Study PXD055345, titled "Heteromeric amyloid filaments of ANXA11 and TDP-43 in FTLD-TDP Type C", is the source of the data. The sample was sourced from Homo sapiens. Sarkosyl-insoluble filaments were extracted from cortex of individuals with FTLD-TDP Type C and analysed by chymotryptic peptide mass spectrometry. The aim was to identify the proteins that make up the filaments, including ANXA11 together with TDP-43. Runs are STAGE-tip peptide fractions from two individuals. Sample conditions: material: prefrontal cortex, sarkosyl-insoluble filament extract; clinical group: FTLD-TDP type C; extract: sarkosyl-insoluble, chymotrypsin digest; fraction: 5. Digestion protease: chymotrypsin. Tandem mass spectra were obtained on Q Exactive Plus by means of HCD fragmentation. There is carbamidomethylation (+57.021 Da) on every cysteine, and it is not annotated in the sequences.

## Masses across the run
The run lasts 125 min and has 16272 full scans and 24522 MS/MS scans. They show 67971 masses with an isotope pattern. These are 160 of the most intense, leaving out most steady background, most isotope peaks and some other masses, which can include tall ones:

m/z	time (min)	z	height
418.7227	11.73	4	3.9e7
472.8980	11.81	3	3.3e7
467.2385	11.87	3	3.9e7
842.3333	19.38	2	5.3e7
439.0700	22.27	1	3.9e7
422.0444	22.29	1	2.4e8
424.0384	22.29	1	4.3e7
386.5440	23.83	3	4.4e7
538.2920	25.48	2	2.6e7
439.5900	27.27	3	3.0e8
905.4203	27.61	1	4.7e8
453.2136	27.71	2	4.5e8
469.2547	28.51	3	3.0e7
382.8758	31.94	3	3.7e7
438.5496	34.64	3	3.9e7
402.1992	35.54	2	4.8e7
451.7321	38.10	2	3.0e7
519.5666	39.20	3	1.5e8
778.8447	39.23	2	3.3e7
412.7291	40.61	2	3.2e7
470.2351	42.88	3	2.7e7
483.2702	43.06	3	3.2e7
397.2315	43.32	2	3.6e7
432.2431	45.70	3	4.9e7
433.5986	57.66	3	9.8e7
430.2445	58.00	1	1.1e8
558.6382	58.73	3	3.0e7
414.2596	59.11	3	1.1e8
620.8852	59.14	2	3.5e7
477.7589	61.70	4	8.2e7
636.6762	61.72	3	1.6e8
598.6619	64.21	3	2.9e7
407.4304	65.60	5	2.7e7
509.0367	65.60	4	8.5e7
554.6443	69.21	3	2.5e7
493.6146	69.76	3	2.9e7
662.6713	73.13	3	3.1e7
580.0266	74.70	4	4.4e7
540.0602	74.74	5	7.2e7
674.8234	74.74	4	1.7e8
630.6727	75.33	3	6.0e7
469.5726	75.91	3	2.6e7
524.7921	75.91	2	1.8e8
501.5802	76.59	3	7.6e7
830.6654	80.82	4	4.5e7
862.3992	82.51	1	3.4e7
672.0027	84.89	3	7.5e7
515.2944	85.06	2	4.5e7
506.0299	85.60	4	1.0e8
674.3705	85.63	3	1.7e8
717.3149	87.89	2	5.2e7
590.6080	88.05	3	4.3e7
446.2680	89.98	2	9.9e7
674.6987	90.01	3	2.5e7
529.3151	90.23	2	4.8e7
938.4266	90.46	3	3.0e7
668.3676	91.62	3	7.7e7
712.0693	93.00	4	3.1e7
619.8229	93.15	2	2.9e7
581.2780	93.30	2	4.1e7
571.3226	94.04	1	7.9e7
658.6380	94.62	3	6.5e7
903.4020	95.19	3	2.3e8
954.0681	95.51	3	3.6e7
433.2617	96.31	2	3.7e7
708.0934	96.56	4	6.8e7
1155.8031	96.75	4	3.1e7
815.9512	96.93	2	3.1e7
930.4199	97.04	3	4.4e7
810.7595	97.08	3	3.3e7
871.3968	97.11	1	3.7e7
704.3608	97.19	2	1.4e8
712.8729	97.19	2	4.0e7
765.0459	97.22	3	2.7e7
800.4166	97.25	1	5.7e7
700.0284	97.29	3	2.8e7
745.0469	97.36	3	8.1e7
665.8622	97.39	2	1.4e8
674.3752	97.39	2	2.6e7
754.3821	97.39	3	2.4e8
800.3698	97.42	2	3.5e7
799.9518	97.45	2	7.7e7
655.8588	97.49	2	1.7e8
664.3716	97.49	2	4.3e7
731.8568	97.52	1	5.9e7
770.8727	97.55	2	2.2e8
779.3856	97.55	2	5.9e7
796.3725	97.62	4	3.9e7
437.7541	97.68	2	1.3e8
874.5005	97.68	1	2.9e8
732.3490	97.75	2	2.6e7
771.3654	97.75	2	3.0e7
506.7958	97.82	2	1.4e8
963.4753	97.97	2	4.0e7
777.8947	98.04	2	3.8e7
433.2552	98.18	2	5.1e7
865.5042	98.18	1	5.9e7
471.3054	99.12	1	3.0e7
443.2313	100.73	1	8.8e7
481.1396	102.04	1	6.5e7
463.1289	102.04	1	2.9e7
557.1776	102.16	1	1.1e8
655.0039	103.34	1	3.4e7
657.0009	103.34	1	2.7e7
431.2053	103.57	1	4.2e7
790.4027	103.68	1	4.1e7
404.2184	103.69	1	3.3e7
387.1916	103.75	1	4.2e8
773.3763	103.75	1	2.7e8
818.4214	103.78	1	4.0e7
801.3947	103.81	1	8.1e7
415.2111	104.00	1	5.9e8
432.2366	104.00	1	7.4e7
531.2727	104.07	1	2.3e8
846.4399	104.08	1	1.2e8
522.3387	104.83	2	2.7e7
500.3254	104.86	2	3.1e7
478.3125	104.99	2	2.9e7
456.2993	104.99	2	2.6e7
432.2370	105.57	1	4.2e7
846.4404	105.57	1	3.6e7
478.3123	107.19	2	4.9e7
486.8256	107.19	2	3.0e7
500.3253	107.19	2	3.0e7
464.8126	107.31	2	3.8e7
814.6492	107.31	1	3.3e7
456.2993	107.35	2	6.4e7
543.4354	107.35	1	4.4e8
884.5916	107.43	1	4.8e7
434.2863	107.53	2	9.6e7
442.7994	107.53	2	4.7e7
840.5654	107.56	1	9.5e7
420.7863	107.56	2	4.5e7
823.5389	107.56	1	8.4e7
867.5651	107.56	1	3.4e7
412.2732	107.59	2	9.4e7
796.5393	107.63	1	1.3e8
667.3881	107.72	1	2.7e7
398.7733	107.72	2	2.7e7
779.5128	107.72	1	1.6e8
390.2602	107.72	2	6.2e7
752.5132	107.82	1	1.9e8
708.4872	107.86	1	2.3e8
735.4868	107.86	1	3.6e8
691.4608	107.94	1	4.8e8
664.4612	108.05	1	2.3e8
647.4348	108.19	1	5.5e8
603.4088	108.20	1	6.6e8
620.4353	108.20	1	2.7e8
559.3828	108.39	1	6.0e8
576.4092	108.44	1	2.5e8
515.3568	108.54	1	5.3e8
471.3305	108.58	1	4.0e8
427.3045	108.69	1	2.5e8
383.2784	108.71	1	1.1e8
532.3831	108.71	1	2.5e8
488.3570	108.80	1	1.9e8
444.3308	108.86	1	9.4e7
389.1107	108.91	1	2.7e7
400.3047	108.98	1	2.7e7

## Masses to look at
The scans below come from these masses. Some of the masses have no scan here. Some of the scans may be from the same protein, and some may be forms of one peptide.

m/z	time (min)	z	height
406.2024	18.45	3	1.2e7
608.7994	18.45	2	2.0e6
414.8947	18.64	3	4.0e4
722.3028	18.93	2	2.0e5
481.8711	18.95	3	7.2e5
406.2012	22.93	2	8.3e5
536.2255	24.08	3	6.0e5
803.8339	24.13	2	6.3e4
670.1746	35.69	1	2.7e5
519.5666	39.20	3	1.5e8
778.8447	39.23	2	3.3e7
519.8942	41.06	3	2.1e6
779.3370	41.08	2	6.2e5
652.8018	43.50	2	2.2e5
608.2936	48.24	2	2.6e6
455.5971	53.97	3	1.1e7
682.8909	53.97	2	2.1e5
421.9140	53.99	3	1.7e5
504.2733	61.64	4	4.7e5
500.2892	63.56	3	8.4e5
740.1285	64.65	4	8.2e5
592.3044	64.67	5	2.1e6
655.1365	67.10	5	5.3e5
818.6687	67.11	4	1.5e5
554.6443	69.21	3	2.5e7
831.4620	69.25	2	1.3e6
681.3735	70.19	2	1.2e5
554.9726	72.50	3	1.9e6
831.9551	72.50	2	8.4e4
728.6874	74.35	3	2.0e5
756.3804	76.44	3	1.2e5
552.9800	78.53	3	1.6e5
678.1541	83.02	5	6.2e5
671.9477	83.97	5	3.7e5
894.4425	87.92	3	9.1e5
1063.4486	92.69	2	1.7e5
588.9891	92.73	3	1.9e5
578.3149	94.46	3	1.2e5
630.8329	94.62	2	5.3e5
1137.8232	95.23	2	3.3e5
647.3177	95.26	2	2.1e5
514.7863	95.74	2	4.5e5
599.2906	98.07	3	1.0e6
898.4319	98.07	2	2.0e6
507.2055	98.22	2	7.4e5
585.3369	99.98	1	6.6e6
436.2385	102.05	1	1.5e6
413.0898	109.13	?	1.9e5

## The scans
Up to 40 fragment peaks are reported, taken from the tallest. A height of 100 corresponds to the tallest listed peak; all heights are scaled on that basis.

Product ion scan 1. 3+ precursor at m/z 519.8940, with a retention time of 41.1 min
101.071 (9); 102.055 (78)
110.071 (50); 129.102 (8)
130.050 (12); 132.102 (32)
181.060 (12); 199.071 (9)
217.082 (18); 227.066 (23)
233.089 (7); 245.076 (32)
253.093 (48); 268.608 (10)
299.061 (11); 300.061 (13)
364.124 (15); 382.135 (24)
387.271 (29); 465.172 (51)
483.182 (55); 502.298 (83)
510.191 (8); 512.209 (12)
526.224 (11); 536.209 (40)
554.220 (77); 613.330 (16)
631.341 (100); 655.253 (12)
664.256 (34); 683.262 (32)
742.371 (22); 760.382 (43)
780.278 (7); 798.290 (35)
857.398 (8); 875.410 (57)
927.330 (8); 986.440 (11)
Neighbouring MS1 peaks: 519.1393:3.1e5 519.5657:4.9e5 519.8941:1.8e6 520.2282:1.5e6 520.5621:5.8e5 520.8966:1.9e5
Peaks accounted for:
* 102.055 = E immonium
* 110.071 = H immonium
* 132.102 = y1
* 217.082 = internal-DE-CO
* 227.066 = internal-DE-H2O
* 233.089 = b4-H2O(2+)
* 245.076 = internal-DE
* 253.093 = b2
* 268.608 = b5-H2O(2+)
* 364.124 = b3-H2O
* 382.135 = b3
* 387.271 = y3
* 465.172 = b4-H2O
* 483.182 = b4
* 502.298 = y4
* 526.224 = a5
* 536.209 = b5-H2O
* 554.220 = b5
* 613.330 = y5-H2O
* 631.341 = y5
* 655.253 = b11-H2O(2+)
* 664.256 = b11(2+)
* 683.262 = b6
* 742.371 = y6-H2O
* 760.382 = y6
* 780.278 = b7-H2O
* 798.290 = b7
* 857.398 = y7-H2O
* 875.410 = y7
* 927.330 = b8
* 986.440 = y8-H2O
What it could be:
  HDETAQ(+0.98)DEEDRVL [confident]

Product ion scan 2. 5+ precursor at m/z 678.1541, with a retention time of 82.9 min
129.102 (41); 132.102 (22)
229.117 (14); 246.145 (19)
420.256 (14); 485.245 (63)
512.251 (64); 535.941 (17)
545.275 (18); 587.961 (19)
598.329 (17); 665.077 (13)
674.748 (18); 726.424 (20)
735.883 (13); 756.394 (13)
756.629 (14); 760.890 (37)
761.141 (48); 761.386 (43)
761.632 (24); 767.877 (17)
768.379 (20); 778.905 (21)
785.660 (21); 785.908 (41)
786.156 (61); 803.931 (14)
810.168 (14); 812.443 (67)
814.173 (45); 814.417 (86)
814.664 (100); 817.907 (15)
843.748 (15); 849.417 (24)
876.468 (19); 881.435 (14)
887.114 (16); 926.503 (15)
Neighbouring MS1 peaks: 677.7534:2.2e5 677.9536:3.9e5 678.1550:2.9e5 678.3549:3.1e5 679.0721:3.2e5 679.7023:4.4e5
Peaks accounted for:
* 132.102 = y1
* 229.117 = y2-NH3
* 246.145 = y2
* 420.256 = b7(2+)
* 485.245 = b4
* 512.251 = b13(3+)
* 545.275 = b14(3+)
* 587.961 = b15(3+)
* 598.329 = b5
* 726.424 = b6
* 767.877 = b13(2+)
* 768.379 = b13(2+) M+1
* 803.931 = y15-NH3(2+)
* 812.443 = y15(2+)
* 849.417 = y23(3+)
* 876.468 = y16(2+)
* 881.435 = b15(2+)
* 887.114 = y24(3+)
What it could be:
  NVRDIKIGPECHDVQPPEGRSRDGLLTVNL at M+2 [fairly confident]

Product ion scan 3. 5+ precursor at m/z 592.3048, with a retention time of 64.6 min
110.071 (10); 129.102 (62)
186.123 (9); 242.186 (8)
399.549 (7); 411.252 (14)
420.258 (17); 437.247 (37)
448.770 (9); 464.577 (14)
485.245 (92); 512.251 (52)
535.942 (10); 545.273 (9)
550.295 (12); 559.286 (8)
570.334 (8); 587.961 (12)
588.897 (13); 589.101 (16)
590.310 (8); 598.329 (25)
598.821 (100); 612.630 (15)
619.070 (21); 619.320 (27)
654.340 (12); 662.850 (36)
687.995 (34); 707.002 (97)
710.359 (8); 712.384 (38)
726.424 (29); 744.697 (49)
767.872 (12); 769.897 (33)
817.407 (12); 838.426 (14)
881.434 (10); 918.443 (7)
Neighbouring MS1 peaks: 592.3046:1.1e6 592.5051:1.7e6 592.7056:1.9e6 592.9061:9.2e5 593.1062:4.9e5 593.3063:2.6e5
Peaks accounted for:
* 110.071 = H immonium
* 186.123 = a2
* 242.186 = internal-IK
* 399.549 = y11(3+)
* 411.252 = b7-H2O(2+)
* 420.258 = b7(2+)
* 437.247 = y8(2+)
* 448.770 = b8(2+)
* 485.245 = b4
* 512.251 = b13(3+)
* 545.273 = b14(3+)
* 550.295 = y10(2+)
* 559.286 = y15(3+)
* 570.334 = a5
* 587.961 = b15(3+)
* 588.897 = precursor-NH3(5+)
* 589.101 = precursor-NH3(5+) M+1
* 590.310 = y11-NH3(2+)
* 598.329 = b5
* 598.821 = y11(2+)
* 612.630 = y16(3+)
* 654.340 = y12-NH3(2+)
* 662.850 = y12(2+)
* 687.995 = y18(3+)
* 707.002 = y19(3+)
* 710.359 = b12(2+)
* 712.384 = y13(2+)
* 726.424 = b6
* 744.697 = y20(3+)
* 767.872 = b13(2+)
* 769.897 = y14(2+)
* 817.407 = b14(2+)
* 838.426 = y15(2+)
* 881.434 = b15(2+)
* 918.443 = y16(2+)
What it could be:
  NVRDIKIGPECHDVQPPEGRSRDGLL [confident]

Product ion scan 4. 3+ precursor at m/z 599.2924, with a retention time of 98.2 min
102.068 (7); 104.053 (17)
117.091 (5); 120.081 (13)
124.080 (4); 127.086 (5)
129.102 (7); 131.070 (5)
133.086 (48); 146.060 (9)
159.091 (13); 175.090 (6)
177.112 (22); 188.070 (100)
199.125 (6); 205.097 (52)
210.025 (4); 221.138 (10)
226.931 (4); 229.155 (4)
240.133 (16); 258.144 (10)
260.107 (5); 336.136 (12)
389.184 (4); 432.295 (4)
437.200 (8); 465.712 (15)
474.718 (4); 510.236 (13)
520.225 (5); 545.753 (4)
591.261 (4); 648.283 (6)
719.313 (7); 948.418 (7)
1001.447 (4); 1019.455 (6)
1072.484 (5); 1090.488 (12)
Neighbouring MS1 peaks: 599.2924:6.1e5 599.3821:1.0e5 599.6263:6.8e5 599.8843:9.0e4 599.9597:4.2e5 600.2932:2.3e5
Peaks accounted for:
* 104.053 = M immonium
* 159.091 = W immonium
* 175.090 = a2
* 205.097 = y1
* 240.133 = internal-LGS-H2O
* 258.144 = internal-LGS
* 260.107 = b3
* 336.136 = y2
* 389.184 = internal-GM(+15.99)LA
* 520.225 = b5
* 591.261 = b6
* 648.283 = b7
* 719.313 = b8
* 948.418 = b11
* 1001.447 = b12-H2O
* 1019.455 = b12
* 1072.484 = b13-H2O
* 1090.488 = b13
What it could be:
  AMGM(+15.99)LAGAATGAALGSLMW [leaning]
  AM(+15.99)GMLAGAATGAALGSLMW [doubtful]

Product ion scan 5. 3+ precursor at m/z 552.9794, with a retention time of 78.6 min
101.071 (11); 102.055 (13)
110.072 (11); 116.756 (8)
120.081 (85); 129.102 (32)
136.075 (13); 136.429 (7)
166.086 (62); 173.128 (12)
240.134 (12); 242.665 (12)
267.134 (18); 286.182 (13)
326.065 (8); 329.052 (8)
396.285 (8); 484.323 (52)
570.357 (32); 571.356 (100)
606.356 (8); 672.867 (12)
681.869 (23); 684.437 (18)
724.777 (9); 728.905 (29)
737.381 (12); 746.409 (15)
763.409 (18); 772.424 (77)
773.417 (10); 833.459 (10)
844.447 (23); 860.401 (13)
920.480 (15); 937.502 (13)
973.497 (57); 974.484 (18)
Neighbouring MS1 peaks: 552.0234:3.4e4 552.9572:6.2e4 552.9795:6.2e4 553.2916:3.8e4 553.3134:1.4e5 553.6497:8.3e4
Peaks accounted for:
* 102.055 = E immonium
* 173.128 = a2
* 242.665 = y4(2+)
* 286.182 = b5(2+)
* 484.323 = y4
* 571.356 = b5
* 684.437 = y6
* 728.905 = y13(2+)
* 763.409 = b14(2+)
* 772.424 = y14(2+)
* 844.447 = b8
* 973.497 = b9
What it could be:
  ISTRLGTDEISPRVL [confident]

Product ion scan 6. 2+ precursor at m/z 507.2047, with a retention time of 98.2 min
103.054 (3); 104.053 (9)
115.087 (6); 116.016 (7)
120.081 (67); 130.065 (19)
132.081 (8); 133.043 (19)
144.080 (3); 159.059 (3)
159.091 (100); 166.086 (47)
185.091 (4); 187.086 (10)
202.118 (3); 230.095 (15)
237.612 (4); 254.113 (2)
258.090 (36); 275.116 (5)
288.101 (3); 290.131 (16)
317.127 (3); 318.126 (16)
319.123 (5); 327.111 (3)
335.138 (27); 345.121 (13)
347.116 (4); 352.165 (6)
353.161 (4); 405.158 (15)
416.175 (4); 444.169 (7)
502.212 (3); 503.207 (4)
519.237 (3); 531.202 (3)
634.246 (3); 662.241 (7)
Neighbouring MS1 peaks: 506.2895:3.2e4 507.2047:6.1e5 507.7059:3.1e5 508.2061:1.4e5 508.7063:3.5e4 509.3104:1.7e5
Peaks accounted for:
* 104.053 = M immonium
* 120.081 = F immonium
* 133.043 = C(cam) immonium
* 159.091 = W immonium
* 166.086 = y1
* 185.091 = internal-SP
* 230.095 = internal-PC-CO
* 258.090 = internal-PC
* 290.131 = a2
* 318.126 = b2
* 319.123 = internal-CW-CO
* 327.111 = internal-SPC-H2O
* 345.121 = internal-SPC
* 347.116 = internal-CW
* 352.165 = y2
* 405.158 = b3
* 444.169 = internal-PCW
* 502.212 = b4
* 531.202 = internal-WSPC
* 634.246 = a5
* 662.241 = b5
What it could be:
  MWSPCWF [fairly confident]

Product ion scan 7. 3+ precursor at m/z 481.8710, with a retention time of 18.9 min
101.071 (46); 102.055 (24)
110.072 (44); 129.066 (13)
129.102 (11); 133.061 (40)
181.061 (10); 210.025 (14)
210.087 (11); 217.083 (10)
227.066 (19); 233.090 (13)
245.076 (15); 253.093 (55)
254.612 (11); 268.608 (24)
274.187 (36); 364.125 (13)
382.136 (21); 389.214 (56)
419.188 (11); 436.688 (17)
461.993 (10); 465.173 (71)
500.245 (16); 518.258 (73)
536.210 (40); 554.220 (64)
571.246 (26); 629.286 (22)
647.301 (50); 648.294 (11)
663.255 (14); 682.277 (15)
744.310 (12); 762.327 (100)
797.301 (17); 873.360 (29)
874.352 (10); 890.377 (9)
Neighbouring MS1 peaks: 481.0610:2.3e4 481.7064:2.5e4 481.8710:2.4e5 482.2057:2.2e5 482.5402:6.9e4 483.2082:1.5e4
Compared with scan 1, the neutral mass is about 114.07 Da lighter. Recurring here: scan 1's b2, b3 and b5.
Peaks accounted for:
* 101.071 = Q immonium
* 102.055 = E immonium
* 110.072 = H immonium
* 217.083 = internal-DE-CO
* 227.066 = internal-DE-H2O
* 233.090 = b4-H2O(2+)
* 245.076 = internal-DE
* 253.093 = b2
* 268.608 = b5-H2O(2+)
* 274.187 = y2
* 364.125 = b3-H2O
* 382.136 = b3
* 389.214 = y3
* 436.688 = y7-H2O(2+)
* 465.173 = b4-H2O
* 500.245 = y4-H2O
* 518.258 = y4
* 536.210 = b5-H2O
* 554.220 = b5
* 629.286 = y5-H2O
* 647.301 = y5
* 682.277 = b6
* 744.310 = y6-H2O
* 762.327 = y6
* 797.301 = b7
* 873.360 = y7-NH3
* 890.377 = y7
What it could be:
  HDETAQDEEDRV [confident]

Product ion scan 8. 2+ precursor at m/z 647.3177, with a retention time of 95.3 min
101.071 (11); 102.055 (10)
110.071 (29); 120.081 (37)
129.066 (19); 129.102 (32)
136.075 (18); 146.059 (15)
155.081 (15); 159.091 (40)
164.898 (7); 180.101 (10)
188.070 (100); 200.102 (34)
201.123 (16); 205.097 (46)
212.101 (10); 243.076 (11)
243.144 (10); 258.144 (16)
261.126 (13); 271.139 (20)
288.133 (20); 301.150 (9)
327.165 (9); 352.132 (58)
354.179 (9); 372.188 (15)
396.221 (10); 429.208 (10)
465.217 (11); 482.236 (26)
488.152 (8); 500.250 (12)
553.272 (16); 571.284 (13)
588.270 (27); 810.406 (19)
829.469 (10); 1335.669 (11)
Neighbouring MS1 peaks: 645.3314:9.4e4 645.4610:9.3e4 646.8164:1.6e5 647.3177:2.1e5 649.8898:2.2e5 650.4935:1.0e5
Peaks accounted for:
* 101.071 = a2
* 129.066 = b2
* 159.091 = W immonium
* 200.102 = b3
* 201.123 = internal-SL
* 205.097 = y1
* 243.144 = a4
* 258.144 = internal-LGS
* 261.126 = internal-LM(+15.99)
* 271.139 = b4
* 288.133 = y2-CH4SO
* 301.150 = internal-GAAT
* 352.132 = y2
* 354.179 = b5-H2O
* 372.188 = b5
* 429.208 = b6
* 465.217 = y3
* 482.236 = b7-H2O
* 500.250 = b7
* 553.272 = b8-H2O
* 571.284 = b8
* 810.406 = b11-H2O
What it could be:
  AGAATGAALGSLM(+15.99)W at M+1 [confident]

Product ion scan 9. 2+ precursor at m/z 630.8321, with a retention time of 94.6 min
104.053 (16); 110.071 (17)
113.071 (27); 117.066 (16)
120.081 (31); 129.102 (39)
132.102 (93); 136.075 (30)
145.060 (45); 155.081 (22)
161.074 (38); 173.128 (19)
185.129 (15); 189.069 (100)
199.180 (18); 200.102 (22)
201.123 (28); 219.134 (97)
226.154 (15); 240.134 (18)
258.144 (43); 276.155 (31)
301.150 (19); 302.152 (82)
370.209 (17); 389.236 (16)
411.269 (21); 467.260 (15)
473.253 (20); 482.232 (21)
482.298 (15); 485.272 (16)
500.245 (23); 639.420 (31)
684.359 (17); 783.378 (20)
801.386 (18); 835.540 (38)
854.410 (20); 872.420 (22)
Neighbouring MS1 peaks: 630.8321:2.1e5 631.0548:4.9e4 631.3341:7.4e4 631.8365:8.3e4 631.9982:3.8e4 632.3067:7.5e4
Peaks accounted for:
* 104.053 = M immonium
* 117.066 = internal-GS-CO
* 132.102 = y1
* 145.060 = internal-GS
* 161.074 = a2
* 185.129 = internal-LA
* 189.069 = b2
* 200.102 = internal-AGA
* 201.123 = y2-H2O
* 219.134 = y2
* 258.144 = y3-H2O
* 276.155 = y3
* 301.150 = internal-GAAT
* 302.152 = b3
* 389.236 = y4
* 783.378 = b10-H2O
* 801.386 = b10
* 854.410 = b11-H2O
* 872.420 = b11
What it could be:
  GMLAGAATGAALGSL [confident]

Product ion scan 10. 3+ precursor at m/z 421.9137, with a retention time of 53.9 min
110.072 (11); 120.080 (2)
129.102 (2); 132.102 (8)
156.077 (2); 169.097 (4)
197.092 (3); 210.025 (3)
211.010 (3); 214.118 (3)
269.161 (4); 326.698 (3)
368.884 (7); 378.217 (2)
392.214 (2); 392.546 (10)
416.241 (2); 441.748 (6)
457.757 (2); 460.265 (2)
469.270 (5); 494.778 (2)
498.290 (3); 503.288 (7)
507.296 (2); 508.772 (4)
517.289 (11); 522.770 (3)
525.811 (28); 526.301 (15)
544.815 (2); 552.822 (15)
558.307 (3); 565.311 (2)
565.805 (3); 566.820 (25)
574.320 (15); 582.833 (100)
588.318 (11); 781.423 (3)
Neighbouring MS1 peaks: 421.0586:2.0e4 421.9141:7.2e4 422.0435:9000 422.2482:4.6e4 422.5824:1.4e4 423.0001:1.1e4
Peaks accounted for:
* 110.072 = H immonium
* 132.102 = y1
* 197.092 = b2-NH3
* 214.118 = b2
* 269.161 = y2
* 326.698 = y6(2+)
* 416.241 = precursor-NH3(3+)
* 441.748 = b8(2+)
* 460.265 = y8-H2O(2+)
* 469.270 = y8(2+)
* 498.290 = b9(2+)
* 525.811 = y9(2+)
* 558.307 = b10-NH3(2+)
* 566.820 = b10(2+)
* 574.320 = y10-NH3(2+)
* 582.833 = y10(2+)
* 781.423 = y7
What it could be:
  VNLREGGRLHL [confident]

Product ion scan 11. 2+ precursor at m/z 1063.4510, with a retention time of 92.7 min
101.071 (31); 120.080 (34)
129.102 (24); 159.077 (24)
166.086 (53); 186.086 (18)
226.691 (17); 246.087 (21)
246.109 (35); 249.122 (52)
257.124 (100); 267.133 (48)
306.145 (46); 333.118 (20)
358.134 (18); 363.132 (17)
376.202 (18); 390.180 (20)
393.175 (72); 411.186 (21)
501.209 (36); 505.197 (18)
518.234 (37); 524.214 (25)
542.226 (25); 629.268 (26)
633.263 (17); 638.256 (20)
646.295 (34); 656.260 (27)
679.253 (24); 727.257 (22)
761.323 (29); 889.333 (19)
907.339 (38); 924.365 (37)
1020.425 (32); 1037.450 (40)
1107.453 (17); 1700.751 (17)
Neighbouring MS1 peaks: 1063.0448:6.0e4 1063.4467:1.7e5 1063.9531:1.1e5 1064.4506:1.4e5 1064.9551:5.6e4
Peaks accounted for:
* 101.071 = a2
* 120.080 = F immonium
* 159.077 = internal-GT
* 166.086 = y1
* 186.086 = internal-GQ
* 246.109 = internal-SGT
* 249.122 = y2-H2O
* 257.124 = b3
* 267.133 = y2
* 306.145 = y3-H2O
* 358.134 = internal-NQD
* 363.132 = internal-SGM(+15.99)A
* 393.175 = y4-H2O
* 411.186 = y4
* 501.209 = b5-NH3
* 518.234 = b5
* 524.214 = y5-H2O
* 542.226 = y5
* 629.268 = b6-NH3
* 638.256 = y6-H2O
* 646.295 = b6
* 761.323 = b7
What it could be:
  AGQFNQDYLSGM(+15.99)AANMSGTF [confident]

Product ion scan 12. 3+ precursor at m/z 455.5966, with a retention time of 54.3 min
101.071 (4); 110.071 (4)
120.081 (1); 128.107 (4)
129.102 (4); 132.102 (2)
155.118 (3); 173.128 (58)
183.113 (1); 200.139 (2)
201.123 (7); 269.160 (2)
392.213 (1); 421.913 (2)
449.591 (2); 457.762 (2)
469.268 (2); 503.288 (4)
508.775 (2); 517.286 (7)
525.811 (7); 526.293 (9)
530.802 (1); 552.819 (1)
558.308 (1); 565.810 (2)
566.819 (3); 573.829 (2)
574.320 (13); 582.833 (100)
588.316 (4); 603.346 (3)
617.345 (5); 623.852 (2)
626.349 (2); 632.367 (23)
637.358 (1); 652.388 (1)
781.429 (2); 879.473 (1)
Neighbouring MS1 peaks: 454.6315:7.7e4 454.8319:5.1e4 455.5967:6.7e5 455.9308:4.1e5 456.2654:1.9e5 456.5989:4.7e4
Against scan 10, this peptide measures about 101.05 Da heavier. The two peak together, so the shorter may have broken off the longer in the ion source. Recurring here: scan 10's y1, y2, y7, y8(2+), y9(2+) and y10(2+). Shifted by that mass, divided by the ion's charge: scan 10's b10(2+) to 617.345 (b11(2+) here).
Peaks accounted for:
* 110.071 = H immonium
* 132.102 = y1
* 173.128 = a2
* 183.113 = b2-H2O
* 201.123 = b2
* 269.160 = y2
* 421.913 = y11(3+)
* 449.591 = precursor-H2O(3+)
* 469.268 = y8(2+)
* 525.811 = y9(2+)
* 573.829 = y10-H2O(2+)
* 574.320 = y10-NH3(2+)
* 582.833 = y10(2+)
* 617.345 = b11(2+)
* 623.852 = y11-NH3(2+)
* 632.367 = y11(2+)
* 652.388 = y6
* 781.429 = y7
What it could be:
  TVNLREGGRLHL [confident]

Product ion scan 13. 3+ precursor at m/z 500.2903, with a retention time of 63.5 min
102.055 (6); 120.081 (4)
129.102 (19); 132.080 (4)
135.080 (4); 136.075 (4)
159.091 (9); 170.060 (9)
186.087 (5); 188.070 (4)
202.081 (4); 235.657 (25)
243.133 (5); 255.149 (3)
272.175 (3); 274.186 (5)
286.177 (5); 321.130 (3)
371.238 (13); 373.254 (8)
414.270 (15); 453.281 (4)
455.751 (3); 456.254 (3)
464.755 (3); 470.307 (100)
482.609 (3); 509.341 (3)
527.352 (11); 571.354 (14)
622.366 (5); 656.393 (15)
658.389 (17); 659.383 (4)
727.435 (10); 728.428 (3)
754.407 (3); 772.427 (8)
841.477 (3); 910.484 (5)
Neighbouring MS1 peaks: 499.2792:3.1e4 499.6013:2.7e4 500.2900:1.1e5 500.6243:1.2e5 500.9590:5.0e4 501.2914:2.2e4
Peaks accounted for:
* 102.055 = E immonium
* 186.087 = internal-AN
* 202.081 = internal-NS
* 235.657 = y4(2+)
* 243.133 = internal-LE
* 274.186 = y2
* 286.177 = y5(2+)
* 373.254 = y3
* 414.270 = b4
* 453.281 = y4-NH3
* 455.751 = b9-H2O(2+)
* 456.254 = b9-H2O(2+) M+1
* 464.755 = b9(2+)
* 470.307 = y4
* 509.341 = b5-H2O
* 527.352 = b5
* 571.354 = y5
* 656.393 = b6
* 658.389 = y6
* 727.435 = b7
* 772.427 = y7
* 841.477 = b8
What it could be:
  KTALLEANSTPVRV [confident]

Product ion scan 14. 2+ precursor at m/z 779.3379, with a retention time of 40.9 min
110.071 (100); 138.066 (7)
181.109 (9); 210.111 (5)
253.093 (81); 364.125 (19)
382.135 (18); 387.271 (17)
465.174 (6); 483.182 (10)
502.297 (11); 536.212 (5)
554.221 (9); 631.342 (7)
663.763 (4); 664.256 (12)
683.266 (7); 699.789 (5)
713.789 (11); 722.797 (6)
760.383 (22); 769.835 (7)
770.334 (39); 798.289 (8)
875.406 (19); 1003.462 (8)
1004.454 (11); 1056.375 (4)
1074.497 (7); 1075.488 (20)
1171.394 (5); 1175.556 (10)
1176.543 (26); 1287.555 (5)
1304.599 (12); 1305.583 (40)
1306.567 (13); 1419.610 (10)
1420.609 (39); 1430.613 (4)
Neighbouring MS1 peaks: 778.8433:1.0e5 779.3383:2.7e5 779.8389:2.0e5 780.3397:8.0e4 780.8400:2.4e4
Same neutral mass as scan 1, at another charge and at about the same time. The peaks in common include scan 1's b6, b7, b11(2+), y3, y4, y5, y6 and y7.
Peaks accounted for:
* 110.071 = H immonium
* 253.093 = b2
* 364.125 = b3-H2O
* 382.135 = b3
* 387.271 = y3
* 465.174 = b4-H2O
* 483.182 = b4
* 502.297 = y4
* 536.212 = b5-H2O
* 554.221 = b5
* 631.342 = y5
* 664.256 = b11(2+)
* 683.266 = b6
* 713.789 = b12(2+)
* 760.383 = y6
* 770.334 = precursor-H2O(2+)
* 798.289 = b7
* 875.406 = y7
* 1004.454 = y8
* 1056.375 = b9
* 1075.488 = y9
* 1171.394 = b10
* 1176.543 = y10
* 1305.583 = y11
* 1420.609 = y12
What it could be:
  HDETAQ(+0.98)DEEDRVL [confident]

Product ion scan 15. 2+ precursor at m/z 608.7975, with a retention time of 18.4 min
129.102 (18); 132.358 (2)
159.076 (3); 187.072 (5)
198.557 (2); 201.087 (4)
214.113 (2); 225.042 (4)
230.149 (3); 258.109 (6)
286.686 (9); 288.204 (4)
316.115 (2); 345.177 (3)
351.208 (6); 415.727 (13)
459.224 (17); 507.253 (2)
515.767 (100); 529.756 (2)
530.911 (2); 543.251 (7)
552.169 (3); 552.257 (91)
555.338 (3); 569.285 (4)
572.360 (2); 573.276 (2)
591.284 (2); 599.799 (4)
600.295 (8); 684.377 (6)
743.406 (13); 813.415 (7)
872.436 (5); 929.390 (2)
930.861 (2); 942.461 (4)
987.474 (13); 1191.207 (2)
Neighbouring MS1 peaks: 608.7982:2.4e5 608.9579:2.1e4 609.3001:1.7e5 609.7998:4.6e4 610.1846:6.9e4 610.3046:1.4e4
Peaks accounted for:
* 159.076 = a2
* 187.072 = b2
* 201.087 = internal-AE
* 258.109 = b3
* 288.204 = y2
* 316.115 = internal-DAE
* 351.208 = y5(2+)
* 415.727 = y6(2+)
* 507.253 = y8-NH3(2+)
* 515.767 = y8(2+)
* 543.251 = b9(2+)
* 555.338 = y4-NH3
* 572.360 = y4
* 573.276 = y9(2+)
* 599.799 = precursor-H2O(2+)
* 600.295 = precursor-NH3(2+)
* 684.377 = y5-NH3
* 813.415 = y6-NH3
* 929.390 = b8
* 942.461 = y7-NH3
What it could be:
  ADAEEEQRRL [confident]

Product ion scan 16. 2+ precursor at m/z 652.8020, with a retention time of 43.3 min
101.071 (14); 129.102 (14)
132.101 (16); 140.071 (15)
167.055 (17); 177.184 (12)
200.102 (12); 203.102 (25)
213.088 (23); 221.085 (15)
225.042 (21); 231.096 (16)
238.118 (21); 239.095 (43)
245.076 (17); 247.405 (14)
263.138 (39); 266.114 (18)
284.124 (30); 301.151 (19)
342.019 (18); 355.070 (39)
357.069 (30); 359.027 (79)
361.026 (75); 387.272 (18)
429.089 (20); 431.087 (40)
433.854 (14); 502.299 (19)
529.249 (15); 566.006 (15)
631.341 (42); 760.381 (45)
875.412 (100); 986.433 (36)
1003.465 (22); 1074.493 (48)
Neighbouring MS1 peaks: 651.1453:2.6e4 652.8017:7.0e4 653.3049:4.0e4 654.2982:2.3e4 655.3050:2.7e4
Compared with scan 1, this peptide measures about 253.07 Da lighter. Recurring here: that scan's y1, y3, y4, y5, y6 and y7.
Peaks accounted for:
* 101.071 = Q immonium
* 132.101 = y1
* 200.102 = internal-AQ
* 203.102 = a2
* 213.088 = b2-H2O
* 231.096 = b2
* 245.076 = internal-DE
* 284.124 = b3-H2O
* 301.151 = internal-TAQ
* 387.272 = y3
* 502.299 = y4
* 529.249 = y9-NH3(2+)
* 631.341 = y5
* 760.381 = y6
* 875.412 = y7
* 986.433 = y8-NH3
* 1003.465 = y8
* 1074.493 = y9
What it could be:
  ETAQDEEDRVL [confident]

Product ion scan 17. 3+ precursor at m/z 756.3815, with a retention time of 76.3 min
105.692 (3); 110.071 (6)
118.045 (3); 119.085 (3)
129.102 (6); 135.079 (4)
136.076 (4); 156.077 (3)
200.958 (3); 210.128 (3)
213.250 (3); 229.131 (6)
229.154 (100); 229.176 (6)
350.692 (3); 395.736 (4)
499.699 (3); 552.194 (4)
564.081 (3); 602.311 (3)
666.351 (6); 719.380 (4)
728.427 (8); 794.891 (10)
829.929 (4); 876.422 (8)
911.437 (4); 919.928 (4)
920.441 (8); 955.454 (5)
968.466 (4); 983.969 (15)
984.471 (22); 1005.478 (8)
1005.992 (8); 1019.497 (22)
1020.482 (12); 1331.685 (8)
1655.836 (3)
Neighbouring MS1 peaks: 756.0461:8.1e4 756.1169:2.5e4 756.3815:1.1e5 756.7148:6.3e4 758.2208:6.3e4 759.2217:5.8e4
Peaks accounted for:
* 110.071 = H immonium
* 136.076 = Y immonium
* 229.154 = y2
* 602.311 = b7-H2O
* 666.351 = b13(2+)
* 719.380 = b8
* 794.891 = b15(2+)
* 876.422 = b16(2+)
* 911.437 = b17-NH3(2+)
* 919.928 = b17(2+)
* 955.454 = b18(2+)
* 983.969 = b19(2+)
* 984.471 = b19(2+) M+1
* 1019.497 = b20(2+)
* 1331.685 = b13
What it could be:
  AGPGVTHVIVREDPCYSAGAPL at M+1 [fairly confident]

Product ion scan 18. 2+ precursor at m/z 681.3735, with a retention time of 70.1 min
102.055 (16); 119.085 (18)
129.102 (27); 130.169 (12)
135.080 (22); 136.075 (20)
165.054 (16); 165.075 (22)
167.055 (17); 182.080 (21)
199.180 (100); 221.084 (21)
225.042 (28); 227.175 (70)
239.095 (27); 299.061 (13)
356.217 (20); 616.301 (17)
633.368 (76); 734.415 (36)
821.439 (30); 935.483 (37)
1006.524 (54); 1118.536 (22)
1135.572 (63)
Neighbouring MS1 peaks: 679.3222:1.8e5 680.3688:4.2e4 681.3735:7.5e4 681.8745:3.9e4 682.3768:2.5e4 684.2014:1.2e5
Peaks accounted for:
* 102.055 = E immonium
* 136.075 = Y immonium
* 182.080 = y1
* 199.180 = a2
* 227.175 = b2
* 356.217 = b3
* 633.368 = y5
* 734.415 = y6
* 821.439 = y7
* 935.483 = y8
* 1006.524 = y9
* 1118.536 = y10-NH3
* 1135.572 = y10
What it could be:
  LLEANSTPVRVY [confident]

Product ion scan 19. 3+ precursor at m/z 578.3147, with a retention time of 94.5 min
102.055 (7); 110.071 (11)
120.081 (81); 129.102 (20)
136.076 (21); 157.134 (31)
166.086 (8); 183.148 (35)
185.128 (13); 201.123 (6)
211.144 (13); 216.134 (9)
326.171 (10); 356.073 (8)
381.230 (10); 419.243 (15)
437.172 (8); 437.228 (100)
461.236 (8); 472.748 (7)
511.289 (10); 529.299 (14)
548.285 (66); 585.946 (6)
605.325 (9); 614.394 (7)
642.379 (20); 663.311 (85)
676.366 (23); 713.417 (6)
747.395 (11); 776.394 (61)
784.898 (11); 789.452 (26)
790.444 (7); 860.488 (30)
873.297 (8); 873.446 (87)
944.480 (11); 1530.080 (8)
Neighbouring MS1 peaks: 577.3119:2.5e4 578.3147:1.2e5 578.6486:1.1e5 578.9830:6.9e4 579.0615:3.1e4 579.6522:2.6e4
Peaks accounted for:
* 102.055 = E immonium
* 120.081 = F immonium
* 157.134 = a2
* 183.148 = internal-PL-CO
* 185.128 = b2
* 201.123 = internal-IS
* 211.144 = internal-PL
* 216.134 = internal-SK
* 326.171 = internal-PLD
* 419.243 = y3
* 437.228 = y7(2+)
* 461.236 = internal-EIFA
* 472.748 = y8(2+)
* 511.289 = b5-H2O
* 529.299 = b5
* 548.285 = y4
* 642.379 = b6
* 663.311 = y5
* 776.394 = y6
* 789.452 = b7
* 860.488 = b8
* 873.446 = y7
* 944.480 = y8
What it could be:
  AISKEIFAPLDERML [confident]

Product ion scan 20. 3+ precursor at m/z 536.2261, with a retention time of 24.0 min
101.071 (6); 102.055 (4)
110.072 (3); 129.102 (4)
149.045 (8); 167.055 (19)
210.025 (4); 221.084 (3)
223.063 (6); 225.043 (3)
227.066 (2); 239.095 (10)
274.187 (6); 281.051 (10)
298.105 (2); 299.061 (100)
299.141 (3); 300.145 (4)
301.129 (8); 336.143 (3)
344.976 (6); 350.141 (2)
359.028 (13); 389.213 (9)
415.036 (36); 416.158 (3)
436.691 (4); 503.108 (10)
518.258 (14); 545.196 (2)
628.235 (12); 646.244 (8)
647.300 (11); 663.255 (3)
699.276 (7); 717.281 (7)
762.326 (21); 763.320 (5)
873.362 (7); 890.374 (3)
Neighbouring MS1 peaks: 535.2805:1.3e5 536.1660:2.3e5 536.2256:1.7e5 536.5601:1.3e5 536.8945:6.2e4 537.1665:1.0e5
Compared with scan 7, this peptide measures about 163.07 Da heavier. Recurring here: that scan's y2, y3, y4, y5, y6 and y7. Moved by the same mass: that scan's b2 to 416.158 (b3 here), b3 to 545.196 (b4 here), b5 to 717.281 (b6 here).
Peaks accounted for:
* 101.071 = Q immonium
* 102.055 = E immonium
* 110.072 = H immonium
* 274.187 = y2
* 301.129 = b2
* 350.141 = b6-H2O(2+)
* 389.213 = y3
* 416.158 = b3
* 436.691 = y7-H2O(2+)
* 518.258 = y4
* 545.196 = b4
* 628.235 = b5-H2O
* 646.244 = b5
* 647.300 = y5
* 699.276 = b6-H2O
* 717.281 = b6
* 762.326 = y6
* 873.362 = y7-NH3
* 890.374 = y7
What it could be:
  YHDETAQDEEDRV [confident]

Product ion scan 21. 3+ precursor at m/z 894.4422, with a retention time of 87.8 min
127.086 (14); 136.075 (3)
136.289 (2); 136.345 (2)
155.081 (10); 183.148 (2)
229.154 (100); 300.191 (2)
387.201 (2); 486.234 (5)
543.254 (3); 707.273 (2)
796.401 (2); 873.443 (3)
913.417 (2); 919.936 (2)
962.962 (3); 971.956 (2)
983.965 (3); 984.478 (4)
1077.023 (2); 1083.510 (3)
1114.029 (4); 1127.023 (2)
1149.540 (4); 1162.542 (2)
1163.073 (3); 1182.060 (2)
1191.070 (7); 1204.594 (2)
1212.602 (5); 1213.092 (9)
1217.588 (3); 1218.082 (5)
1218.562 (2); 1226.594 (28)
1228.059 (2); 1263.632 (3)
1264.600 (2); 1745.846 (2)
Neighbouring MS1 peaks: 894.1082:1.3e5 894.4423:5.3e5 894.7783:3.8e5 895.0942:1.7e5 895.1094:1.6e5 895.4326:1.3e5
Peaks accounted for:
* 127.086 = a2
* 136.075 = Y immonium
* 155.081 = b2
* 229.154 = y2
* 300.191 = y3
* 486.234 = b5
* 543.254 = b6
* 796.401 = b9
* 873.443 = b17(2+)
* 1083.510 = b20(2+)
* 1127.023 = b21(2+)
* 1162.542 = b22(2+)
* 1182.060 = b23-H2O(2+)
* 1191.070 = b23(2+)
* 1217.588 = b24-H2O(2+)
* 1218.082 = b24-NH3(2+)
* 1226.594 = b24(2+)
* 1263.632 = y24(2+)
What it could be:
  GPPYAGPGVTHVIVREDPCYSAGAPL at M+1 [fairly confident]

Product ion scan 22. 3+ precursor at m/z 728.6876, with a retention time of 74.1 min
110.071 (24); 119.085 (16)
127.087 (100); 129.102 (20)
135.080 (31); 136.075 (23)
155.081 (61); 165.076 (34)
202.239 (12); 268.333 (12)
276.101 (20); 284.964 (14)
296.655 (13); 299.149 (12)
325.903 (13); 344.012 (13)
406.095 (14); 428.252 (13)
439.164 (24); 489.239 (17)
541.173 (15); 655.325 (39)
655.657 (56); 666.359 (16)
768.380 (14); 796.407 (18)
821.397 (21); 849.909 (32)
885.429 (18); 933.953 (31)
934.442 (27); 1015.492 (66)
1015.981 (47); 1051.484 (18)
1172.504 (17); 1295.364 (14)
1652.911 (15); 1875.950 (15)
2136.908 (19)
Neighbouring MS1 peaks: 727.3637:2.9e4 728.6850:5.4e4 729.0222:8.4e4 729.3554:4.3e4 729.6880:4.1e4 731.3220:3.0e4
Peaks accounted for:
* 110.071 = H immonium
* 127.087 = a2
* 136.075 = Y immonium
* 155.081 = b2
* 439.164 = y3
* 796.407 = b9
* 821.397 = y14(2+)
* 849.909 = y15(2+)
* 885.429 = y16(2+)
* 1015.492 = y18(2+)
* 1051.484 = y8
What it could be:
  GPPYAGPGVTHVIVREDPCY [fairly confident]

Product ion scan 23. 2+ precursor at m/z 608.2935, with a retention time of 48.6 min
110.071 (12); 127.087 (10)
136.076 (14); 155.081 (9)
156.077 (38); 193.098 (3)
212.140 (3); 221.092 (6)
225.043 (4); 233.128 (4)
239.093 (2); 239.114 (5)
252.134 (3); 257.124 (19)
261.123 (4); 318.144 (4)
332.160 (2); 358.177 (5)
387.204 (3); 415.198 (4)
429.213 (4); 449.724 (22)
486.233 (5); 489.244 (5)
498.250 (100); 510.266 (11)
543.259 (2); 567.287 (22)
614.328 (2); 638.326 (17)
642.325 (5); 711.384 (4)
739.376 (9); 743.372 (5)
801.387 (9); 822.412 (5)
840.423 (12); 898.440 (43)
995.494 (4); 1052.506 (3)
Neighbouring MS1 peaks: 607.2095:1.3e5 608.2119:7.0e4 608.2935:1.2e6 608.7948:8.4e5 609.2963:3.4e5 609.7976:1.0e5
Peaks accounted for:
* 110.071 = H immonium
* 127.087 = internal-GP-CO
* 136.076 = Y immonium
* 155.081 = internal-GP
* 156.077 = y1
* 193.098 = a2
* 221.092 = b2
* 233.128 = internal-PY-CO
* 239.114 = y2-H2O
* 252.134 = internal-GPP
* 257.124 = y2
* 261.123 = internal-PY
* 318.144 = b3
* 332.160 = internal-PYA
* 358.177 = internal-PPY
* 387.204 = a4
* 415.198 = b4
* 429.213 = internal-PPYA
* 449.724 = y9(2+)
* 486.233 = internal-PPYAG
* 489.244 = y10-H2O(2+)
* 498.250 = y10(2+)
* 510.266 = y5
* 543.259 = internal-PYAGPG
* 567.287 = y6
* 638.326 = y7
* 801.387 = y8
* 898.440 = y9
* 995.494 = y10
* 1052.506 = y11
What it could be:
  YGPPYAGPGVTH [confident]

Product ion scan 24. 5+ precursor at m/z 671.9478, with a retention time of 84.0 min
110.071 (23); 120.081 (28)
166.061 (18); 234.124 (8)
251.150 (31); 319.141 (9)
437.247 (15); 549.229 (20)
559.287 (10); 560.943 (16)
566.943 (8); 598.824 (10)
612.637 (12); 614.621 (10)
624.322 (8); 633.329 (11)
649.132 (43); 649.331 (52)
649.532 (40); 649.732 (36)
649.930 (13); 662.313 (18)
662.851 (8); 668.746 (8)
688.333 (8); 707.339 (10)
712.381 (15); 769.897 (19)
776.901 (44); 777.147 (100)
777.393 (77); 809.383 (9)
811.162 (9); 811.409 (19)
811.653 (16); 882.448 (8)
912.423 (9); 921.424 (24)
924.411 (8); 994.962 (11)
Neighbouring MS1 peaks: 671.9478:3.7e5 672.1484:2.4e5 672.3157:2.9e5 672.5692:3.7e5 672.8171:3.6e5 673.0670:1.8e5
Peaks accounted for:
* 110.071 = H immonium
* 120.081 = F immonium
* 251.150 = b2
* 437.247 = y8(2+)
* 559.287 = y15(3+)
* 598.824 = y11(2+)
* 649.132 = y28(5+)
* 649.331 = y28(5+) M+1
* 649.532 = y28(5+) M+2
* 649.732 = y28(5+) M+3
* 662.851 = y12(2+)
* 712.381 = y13(2+)
* 769.897 = y14(2+)
* 882.448 = b7
What it could be:
  IHFNVRDIKIGPECHDVQPPEGRSRDGLL at M+1 [fairly confident]

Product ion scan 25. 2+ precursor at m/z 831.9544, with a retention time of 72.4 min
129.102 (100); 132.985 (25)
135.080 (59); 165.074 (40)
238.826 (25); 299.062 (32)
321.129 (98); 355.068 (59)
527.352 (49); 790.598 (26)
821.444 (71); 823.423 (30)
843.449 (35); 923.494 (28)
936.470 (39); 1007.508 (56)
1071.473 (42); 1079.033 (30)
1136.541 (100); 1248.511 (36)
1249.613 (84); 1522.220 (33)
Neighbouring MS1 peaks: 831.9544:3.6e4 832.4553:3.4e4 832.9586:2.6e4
Peaks accounted for:
* 527.352 = b5
* 821.444 = y7
* 936.470 = y8
* 1007.508 = y9
* 1136.541 = y10
What it could be:
  KTALLEAN(+0.98)STPVRVY [fairly confident]

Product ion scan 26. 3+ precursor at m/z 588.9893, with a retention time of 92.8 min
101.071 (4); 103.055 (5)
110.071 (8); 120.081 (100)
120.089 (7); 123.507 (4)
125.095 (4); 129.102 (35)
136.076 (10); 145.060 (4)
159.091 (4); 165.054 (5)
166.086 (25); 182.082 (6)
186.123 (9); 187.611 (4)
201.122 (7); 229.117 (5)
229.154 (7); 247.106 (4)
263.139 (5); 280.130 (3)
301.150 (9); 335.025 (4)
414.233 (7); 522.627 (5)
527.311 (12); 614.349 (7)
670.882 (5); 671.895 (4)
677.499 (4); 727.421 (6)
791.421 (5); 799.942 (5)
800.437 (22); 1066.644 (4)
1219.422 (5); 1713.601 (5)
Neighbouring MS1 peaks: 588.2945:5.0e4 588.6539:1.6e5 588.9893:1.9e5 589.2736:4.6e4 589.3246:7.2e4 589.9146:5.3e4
Peaks accounted for:
* 120.081 = F immonium
* 145.060 = internal-SG
* 166.086 = y1
* 186.123 = b2
* 201.122 = internal-LS
* 229.117 = internal-DL
* 280.130 = y2
* 301.150 = b3
* 414.233 = b4
* 527.311 = b5
* 614.349 = b11(2+)
* 791.421 = b15-NH3(2+)
* 799.942 = b15(2+)
* 800.437 = b15(2+) M+1
What it could be:
  GKDLIKDLKSELSGNF at M+1 [confident]

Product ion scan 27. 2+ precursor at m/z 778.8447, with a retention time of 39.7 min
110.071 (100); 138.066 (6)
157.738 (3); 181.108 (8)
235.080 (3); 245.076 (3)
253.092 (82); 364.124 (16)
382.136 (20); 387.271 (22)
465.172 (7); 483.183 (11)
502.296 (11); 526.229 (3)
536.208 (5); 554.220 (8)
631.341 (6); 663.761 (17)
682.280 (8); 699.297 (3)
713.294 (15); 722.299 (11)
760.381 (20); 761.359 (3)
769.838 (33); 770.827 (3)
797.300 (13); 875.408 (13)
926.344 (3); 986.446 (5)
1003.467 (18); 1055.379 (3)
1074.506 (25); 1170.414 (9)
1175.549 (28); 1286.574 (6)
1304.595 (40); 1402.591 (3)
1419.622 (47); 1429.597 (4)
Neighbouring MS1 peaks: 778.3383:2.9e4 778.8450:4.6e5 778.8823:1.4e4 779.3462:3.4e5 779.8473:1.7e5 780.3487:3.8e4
Against scan 1, the neutral mass is about 0.99 Da lighter. Recurring here: that scan's b3, b4, b5, y3, y4, y5, y6 and y7. Shifted by that mass, divided by the ion's charge: scan 1's b6 to 682.280, b7 to 797.300, b8 to 926.344, b11(2+) to 663.761.
Peaks accounted for:
* 110.071 = H immonium
* 235.080 = b2-H2O
* 245.076 = internal-DE
* 253.092 = b2
* 364.124 = b3-H2O
* 382.136 = b3
* 387.271 = y3
* 465.172 = b4-H2O
* 483.183 = b4
* 502.296 = y4
* 536.208 = b5-H2O
* 554.220 = b5
* 631.341 = y5
* 663.761 = b11(2+)
* 682.280 = b6
* 713.294 = b12(2+)
* 760.381 = y6
* 769.838 = precursor-H2O(2+)
* 797.300 = b7
* 875.408 = y7
* 926.344 = b8
* 986.446 = y8-NH3
* 1003.467 = y8
* 1055.379 = b9
* 1074.506 = y9
* 1170.414 = b10
* 1175.549 = y10
* 1286.574 = y11-H2O
* 1304.595 = y11
* 1402.591 = y12-NH3
* 1419.622 = y12
What it could be:
  HDETAQDEEDRVL [confident]

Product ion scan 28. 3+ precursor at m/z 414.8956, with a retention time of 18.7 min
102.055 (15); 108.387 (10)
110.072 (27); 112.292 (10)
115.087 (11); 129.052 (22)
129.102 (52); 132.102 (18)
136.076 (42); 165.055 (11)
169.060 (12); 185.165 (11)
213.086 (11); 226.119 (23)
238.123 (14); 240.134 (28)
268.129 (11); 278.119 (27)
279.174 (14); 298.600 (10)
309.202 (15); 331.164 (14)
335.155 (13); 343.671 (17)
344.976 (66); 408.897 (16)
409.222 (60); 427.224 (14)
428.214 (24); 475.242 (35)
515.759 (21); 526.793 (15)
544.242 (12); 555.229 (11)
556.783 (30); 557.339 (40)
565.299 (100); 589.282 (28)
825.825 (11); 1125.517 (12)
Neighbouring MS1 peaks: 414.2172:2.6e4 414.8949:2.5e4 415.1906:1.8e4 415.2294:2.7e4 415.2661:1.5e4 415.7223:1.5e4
Peaks accounted for:
* 110.072 = H immonium
* 136.076 = Y immonium
* 185.165 = a2
* 238.123 = y3(2+)
* 279.174 = b5(2+)
* 335.155 = y5-NH3(2+)
* 343.671 = y5(2+)
* 408.897 = precursor-H2O(3+)
* 409.222 = precursor-NH3(3+)
* 475.242 = y3
* 515.759 = y8(2+)
* 556.783 = y9-NH3(2+)
* 557.339 = b5
* 565.299 = y9(2+)
* 589.282 = y4
What it could be:
  IVRTSPNHRY [confident]

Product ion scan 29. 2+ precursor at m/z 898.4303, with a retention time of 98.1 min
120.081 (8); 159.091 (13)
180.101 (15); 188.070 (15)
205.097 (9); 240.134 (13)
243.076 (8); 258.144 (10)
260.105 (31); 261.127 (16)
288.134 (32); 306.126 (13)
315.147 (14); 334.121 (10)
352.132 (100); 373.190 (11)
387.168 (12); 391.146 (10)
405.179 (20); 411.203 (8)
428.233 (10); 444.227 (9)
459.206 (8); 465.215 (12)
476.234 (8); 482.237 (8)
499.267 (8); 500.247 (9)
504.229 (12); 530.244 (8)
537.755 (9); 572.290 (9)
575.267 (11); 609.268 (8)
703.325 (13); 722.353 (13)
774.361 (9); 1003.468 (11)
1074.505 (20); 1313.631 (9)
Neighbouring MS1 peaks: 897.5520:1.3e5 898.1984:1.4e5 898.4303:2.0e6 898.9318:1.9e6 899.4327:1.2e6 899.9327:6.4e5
Peaks accounted for:
* 159.091 = W immonium
* 205.097 = y1
* 240.134 = internal-LGS-H2O
* 258.144 = internal-LGS
* 260.105 = b3
* 261.127 = internal-LM(+15.99)
* 288.134 = y2-CH4SO
* 334.121 = y2-H2O
* 352.132 = y2
* 373.190 = internal-GMLA
* 391.146 = b4
* 405.179 = internal-GSLM(+15.99)
* 465.215 = y3
* 476.234 = a5
* 504.229 = b5
* 575.267 = b6
* 609.268 = y5
* 703.325 = b8
* 722.353 = y6
* 774.361 = b9
* 1003.468 = b12
* 1074.505 = b13
* 1313.631 = b16-H2O
What it could be:
  AMGMLAGAATGAALGSLM(+15.99)W [confident]

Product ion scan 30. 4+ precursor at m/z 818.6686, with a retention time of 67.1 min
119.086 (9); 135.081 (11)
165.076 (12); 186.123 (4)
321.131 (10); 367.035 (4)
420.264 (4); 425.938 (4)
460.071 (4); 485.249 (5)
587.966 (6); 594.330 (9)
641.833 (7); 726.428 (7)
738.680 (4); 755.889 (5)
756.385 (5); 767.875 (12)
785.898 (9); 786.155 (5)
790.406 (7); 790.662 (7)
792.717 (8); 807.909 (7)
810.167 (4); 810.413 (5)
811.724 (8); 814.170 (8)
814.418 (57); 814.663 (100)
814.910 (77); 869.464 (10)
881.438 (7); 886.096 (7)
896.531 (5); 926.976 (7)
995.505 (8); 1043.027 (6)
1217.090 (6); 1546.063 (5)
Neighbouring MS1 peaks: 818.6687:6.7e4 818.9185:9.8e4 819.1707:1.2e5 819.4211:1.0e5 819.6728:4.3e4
Relative to scan 3, this peptide measures about 314.16 Da heavier. Shared peaks include scan 3's b4, b6, b7(2+), b13(2+), b15(2+) and b15(3+). Shifted by that mass, divided by the ion's charge: scan 3's y8(2+) to 594.330 (y11(2+) here), y11(2+) to 755.889 (y14(2+) here), y13(2+) to 869.464 (y16(2+) here), y14(2+) to 926.976 (y17(2+) here), y15(2+) to 995.505 (y18(2+) here).
Peaks accounted for:
* 186.123 = a2
* 420.264 = b7(2+)
* 485.249 = b4
* 587.966 = b15(3+)
* 594.330 = y11(2+)
* 641.833 = b11(2+)
* 726.428 = b6
* 755.889 = y14(2+)
* 756.385 = y14(2+) M+1
* 767.875 = b13(2+)
* 792.717 = y21(3+)
* 811.724 = y22(3+)
* 814.170 = precursor-H2O(4+)
* 814.418 = precursor-NH3(4+)
* 814.663 = precursor-NH3(4+) M+1
* 814.910 = precursor-NH3(4+) M+2
* 869.464 = y16(2+)
* 881.438 = b15(2+)
* 886.096 = b23(3+)
* 896.531 = b8
* 926.976 = y17(2+)
* 995.505 = y18(2+)
* 1043.027 = b18(2+)
* 1217.090 = y22(2+)
What it could be:
  NVRDIKIGPECHDVQPPEGRSRDGLLTVN [fairly confident]

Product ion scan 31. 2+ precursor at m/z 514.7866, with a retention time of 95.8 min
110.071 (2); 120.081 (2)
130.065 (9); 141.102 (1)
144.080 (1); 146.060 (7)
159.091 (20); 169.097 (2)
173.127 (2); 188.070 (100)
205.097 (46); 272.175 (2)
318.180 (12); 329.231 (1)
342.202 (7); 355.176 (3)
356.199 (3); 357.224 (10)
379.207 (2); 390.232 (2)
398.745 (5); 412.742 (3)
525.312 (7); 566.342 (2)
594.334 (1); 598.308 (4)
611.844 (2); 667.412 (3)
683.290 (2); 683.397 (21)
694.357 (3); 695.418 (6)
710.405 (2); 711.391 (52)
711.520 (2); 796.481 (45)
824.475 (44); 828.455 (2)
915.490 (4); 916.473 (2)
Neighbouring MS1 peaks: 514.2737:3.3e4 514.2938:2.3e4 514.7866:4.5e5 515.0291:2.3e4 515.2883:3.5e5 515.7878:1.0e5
Peaks accounted for:
* 141.102 = internal-PA-CO
* 159.091 = W immonium
* 169.097 = internal-PA
* 173.127 = a2
* 205.097 = y1
* 318.180 = y2
* 329.231 = a3
* 355.176 = internal-PAW
* 356.199 = b6(2+)
* 357.224 = b3
* 412.742 = b7(2+)
* 525.312 = b5
* 683.397 = a6
* 711.391 = b6
* 796.481 = a7
* 824.475 = b7
* 828.455 = y6
* 915.490 = y7
What it could be:
  ISRPAWLW [confident]

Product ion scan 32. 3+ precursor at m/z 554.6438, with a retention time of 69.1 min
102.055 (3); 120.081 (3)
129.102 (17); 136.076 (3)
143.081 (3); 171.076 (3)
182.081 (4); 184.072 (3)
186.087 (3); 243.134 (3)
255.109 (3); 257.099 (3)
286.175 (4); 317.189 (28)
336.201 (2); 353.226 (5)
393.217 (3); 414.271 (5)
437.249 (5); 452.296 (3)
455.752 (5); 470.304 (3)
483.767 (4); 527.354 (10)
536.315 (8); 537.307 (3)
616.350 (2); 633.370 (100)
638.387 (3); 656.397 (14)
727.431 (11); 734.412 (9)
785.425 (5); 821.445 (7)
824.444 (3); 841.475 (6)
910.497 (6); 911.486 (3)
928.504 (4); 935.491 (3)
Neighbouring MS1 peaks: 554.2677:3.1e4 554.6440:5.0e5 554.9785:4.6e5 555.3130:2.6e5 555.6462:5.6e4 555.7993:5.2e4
Compared with scan 25, this peptide measures about 0.98 Da lighter. Shared peaks include that scan's b5 and y7. Moved by the same mass: scan 25's y8 to 935.491.
Peaks accounted for:
* 102.055 = E immonium
* 136.076 = Y immonium
* 182.081 = y1
* 186.087 = internal-AN
* 243.134 = internal-LE
* 286.175 = internal-TAL
* 317.189 = y5(2+)
* 353.226 = internal-PVR
* 414.271 = b4
* 437.249 = y3
* 452.296 = internal-PVRV
* 455.752 = b9-H2O(2+)
* 527.354 = b5
* 536.315 = y4
* 616.350 = y5-NH3
* 633.370 = y5
* 638.387 = b6-H2O
* 656.397 = b6
* 727.431 = b7
* 734.412 = y6
* 821.445 = y7
* 824.444 = b8-NH3
* 841.475 = b8
* 910.497 = b9-H2O
* 911.486 = b9-NH3
* 928.504 = b9
* 935.491 = y8
What it could be:
  KTALLEANSTPVRVY [confident]

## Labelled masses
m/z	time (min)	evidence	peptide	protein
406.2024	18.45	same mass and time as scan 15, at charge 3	ADAEEEQRRL	NSF
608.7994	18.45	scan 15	ADAEEEQRRL	NSF
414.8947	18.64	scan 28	IVRTSPNHRY	NSF
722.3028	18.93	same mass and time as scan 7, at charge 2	HDETAQDEEDRV	PLEKHB1
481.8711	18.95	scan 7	HDETAQDEEDRV	PLEKHB1
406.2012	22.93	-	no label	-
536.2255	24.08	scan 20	YHDETAQDEEDRV	PLEKHB1
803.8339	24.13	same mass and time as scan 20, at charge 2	YHDETAQDEEDRV	PLEKHB1
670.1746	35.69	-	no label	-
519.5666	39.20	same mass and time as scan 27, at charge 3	HDETAQDEEDRVL	PLEKHB1
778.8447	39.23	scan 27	HDETAQDEEDRVL	PLEKHB1
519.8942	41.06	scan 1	HDETAQ(+0.98)DEEDRVL	PLEKHB1
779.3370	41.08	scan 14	HDETAQ(+0.98)DEEDRVL	PLEKHB1
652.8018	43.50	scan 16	ETAQDEEDRVL	PLEKHB1
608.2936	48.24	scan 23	YGPPYAGPGVTH	PLEKHB1
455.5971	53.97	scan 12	TVNLREGGRLHL	PLEKHB1
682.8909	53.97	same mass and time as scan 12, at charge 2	TVNLREGGRLHL	PLEKHB1
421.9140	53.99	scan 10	VNLREGGRLHL	PLEKHB1
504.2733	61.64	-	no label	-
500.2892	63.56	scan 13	KTALLEANSTPVRV	a variant or close relative of PLEKHB1
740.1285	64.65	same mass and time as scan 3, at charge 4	NVRDIKIGPECHDVQPPEGRSRDGLL	PLEKHB1
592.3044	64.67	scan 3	NVRDIKIGPECHDVQPPEGRSRDGLL	PLEKHB1
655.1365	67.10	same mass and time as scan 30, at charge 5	NVRDIKIGPECHDVQPPEGRSRDGLLTVN	PLEKHB1
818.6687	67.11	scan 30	NVRDIKIGPECHDVQPPEGRSRDGLLTVN	PLEKHB1
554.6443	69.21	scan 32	KTALLEANSTPVRVY	a variant or close relative of PLEKHB1
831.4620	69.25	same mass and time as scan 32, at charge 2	KTALLEANSTPVRVY	a variant or close relative of PLEKHB1
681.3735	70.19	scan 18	LLEANSTPVRVY	a variant or close relative of PLEKHB1
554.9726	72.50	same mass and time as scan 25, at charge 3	KTALLEAN(+0.98)STPVRVY	a variant or close relative of PLEKHB1
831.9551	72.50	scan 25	KTALLEAN(+0.98)STPVRVY	a variant or close relative of PLEKHB1
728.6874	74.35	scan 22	GPPYAGPGVTHVIVREDPCY	PLEKHB1
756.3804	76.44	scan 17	AGPGVTHVIVREDPCYSAGAPL at M+1	PLEKHB1
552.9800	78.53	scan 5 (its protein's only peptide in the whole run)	ISTRLGTDEISPRVL	MYO1C (rests on one peptide)
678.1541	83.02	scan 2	NVRDIKIGPECHDVQPPEGRSRDGLLTVNL at M+2	PLEKHB1
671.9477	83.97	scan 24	IHFNVRDIKIGPECHDVQPPEGRSRDGLL at M+1	PLEKHB1
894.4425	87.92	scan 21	GPPYAGPGVTHVIVREDPCYSAGAPL at M+1	PLEKHB1
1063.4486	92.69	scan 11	AGQFNQDYLSGM(+15.99)AANMSGTF	ANXA11
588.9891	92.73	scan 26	GKDLIKDLKSELSGNF at M+1	ANXA11
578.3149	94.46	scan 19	AISKEIFAPLDERML	STXBP6
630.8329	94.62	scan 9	GMLAGAATGAALGSL	PLEKHB1
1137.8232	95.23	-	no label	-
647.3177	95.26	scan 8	AGAATGAALGSLM(+15.99)W at M+1	PLEKHB1
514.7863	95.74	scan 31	ISRPAWLW	SCRN1 (or a close relative)
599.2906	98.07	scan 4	AMGM(+15.99)LAGAATGAALGSLMW (site uncertain)	PLEKHB1
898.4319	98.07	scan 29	AMGMLAGAATGAALGSLM(+15.99)W	PLEKHB1
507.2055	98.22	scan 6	MWSPCWF	PLEKHB1
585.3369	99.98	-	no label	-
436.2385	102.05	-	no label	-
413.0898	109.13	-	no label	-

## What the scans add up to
- Scans 1, 2, 3, 4, 6, 7, 8, 9, 10, 12, 13, 14, 16, 17, 18, 20, 21, 22, 23, 24, 25, 27, 29, 30 and 32: 21 peptides of Pleckstrin homology domain-containing family B member 1 (PLEKHB1, Q9UF11) or of its close relatives.
- Scans 11 and 26: 2 peptides of Annexin A11 (ANXA11, P50995). These scans cover residues 46-65 and 247-262 of its 505 residues.
- Scans 15 and 28: 2 peptides of Vesicle-fusing ATPase (NSF, P46459). These scans cover residues 36-45 and 307-316 of its 744 residues.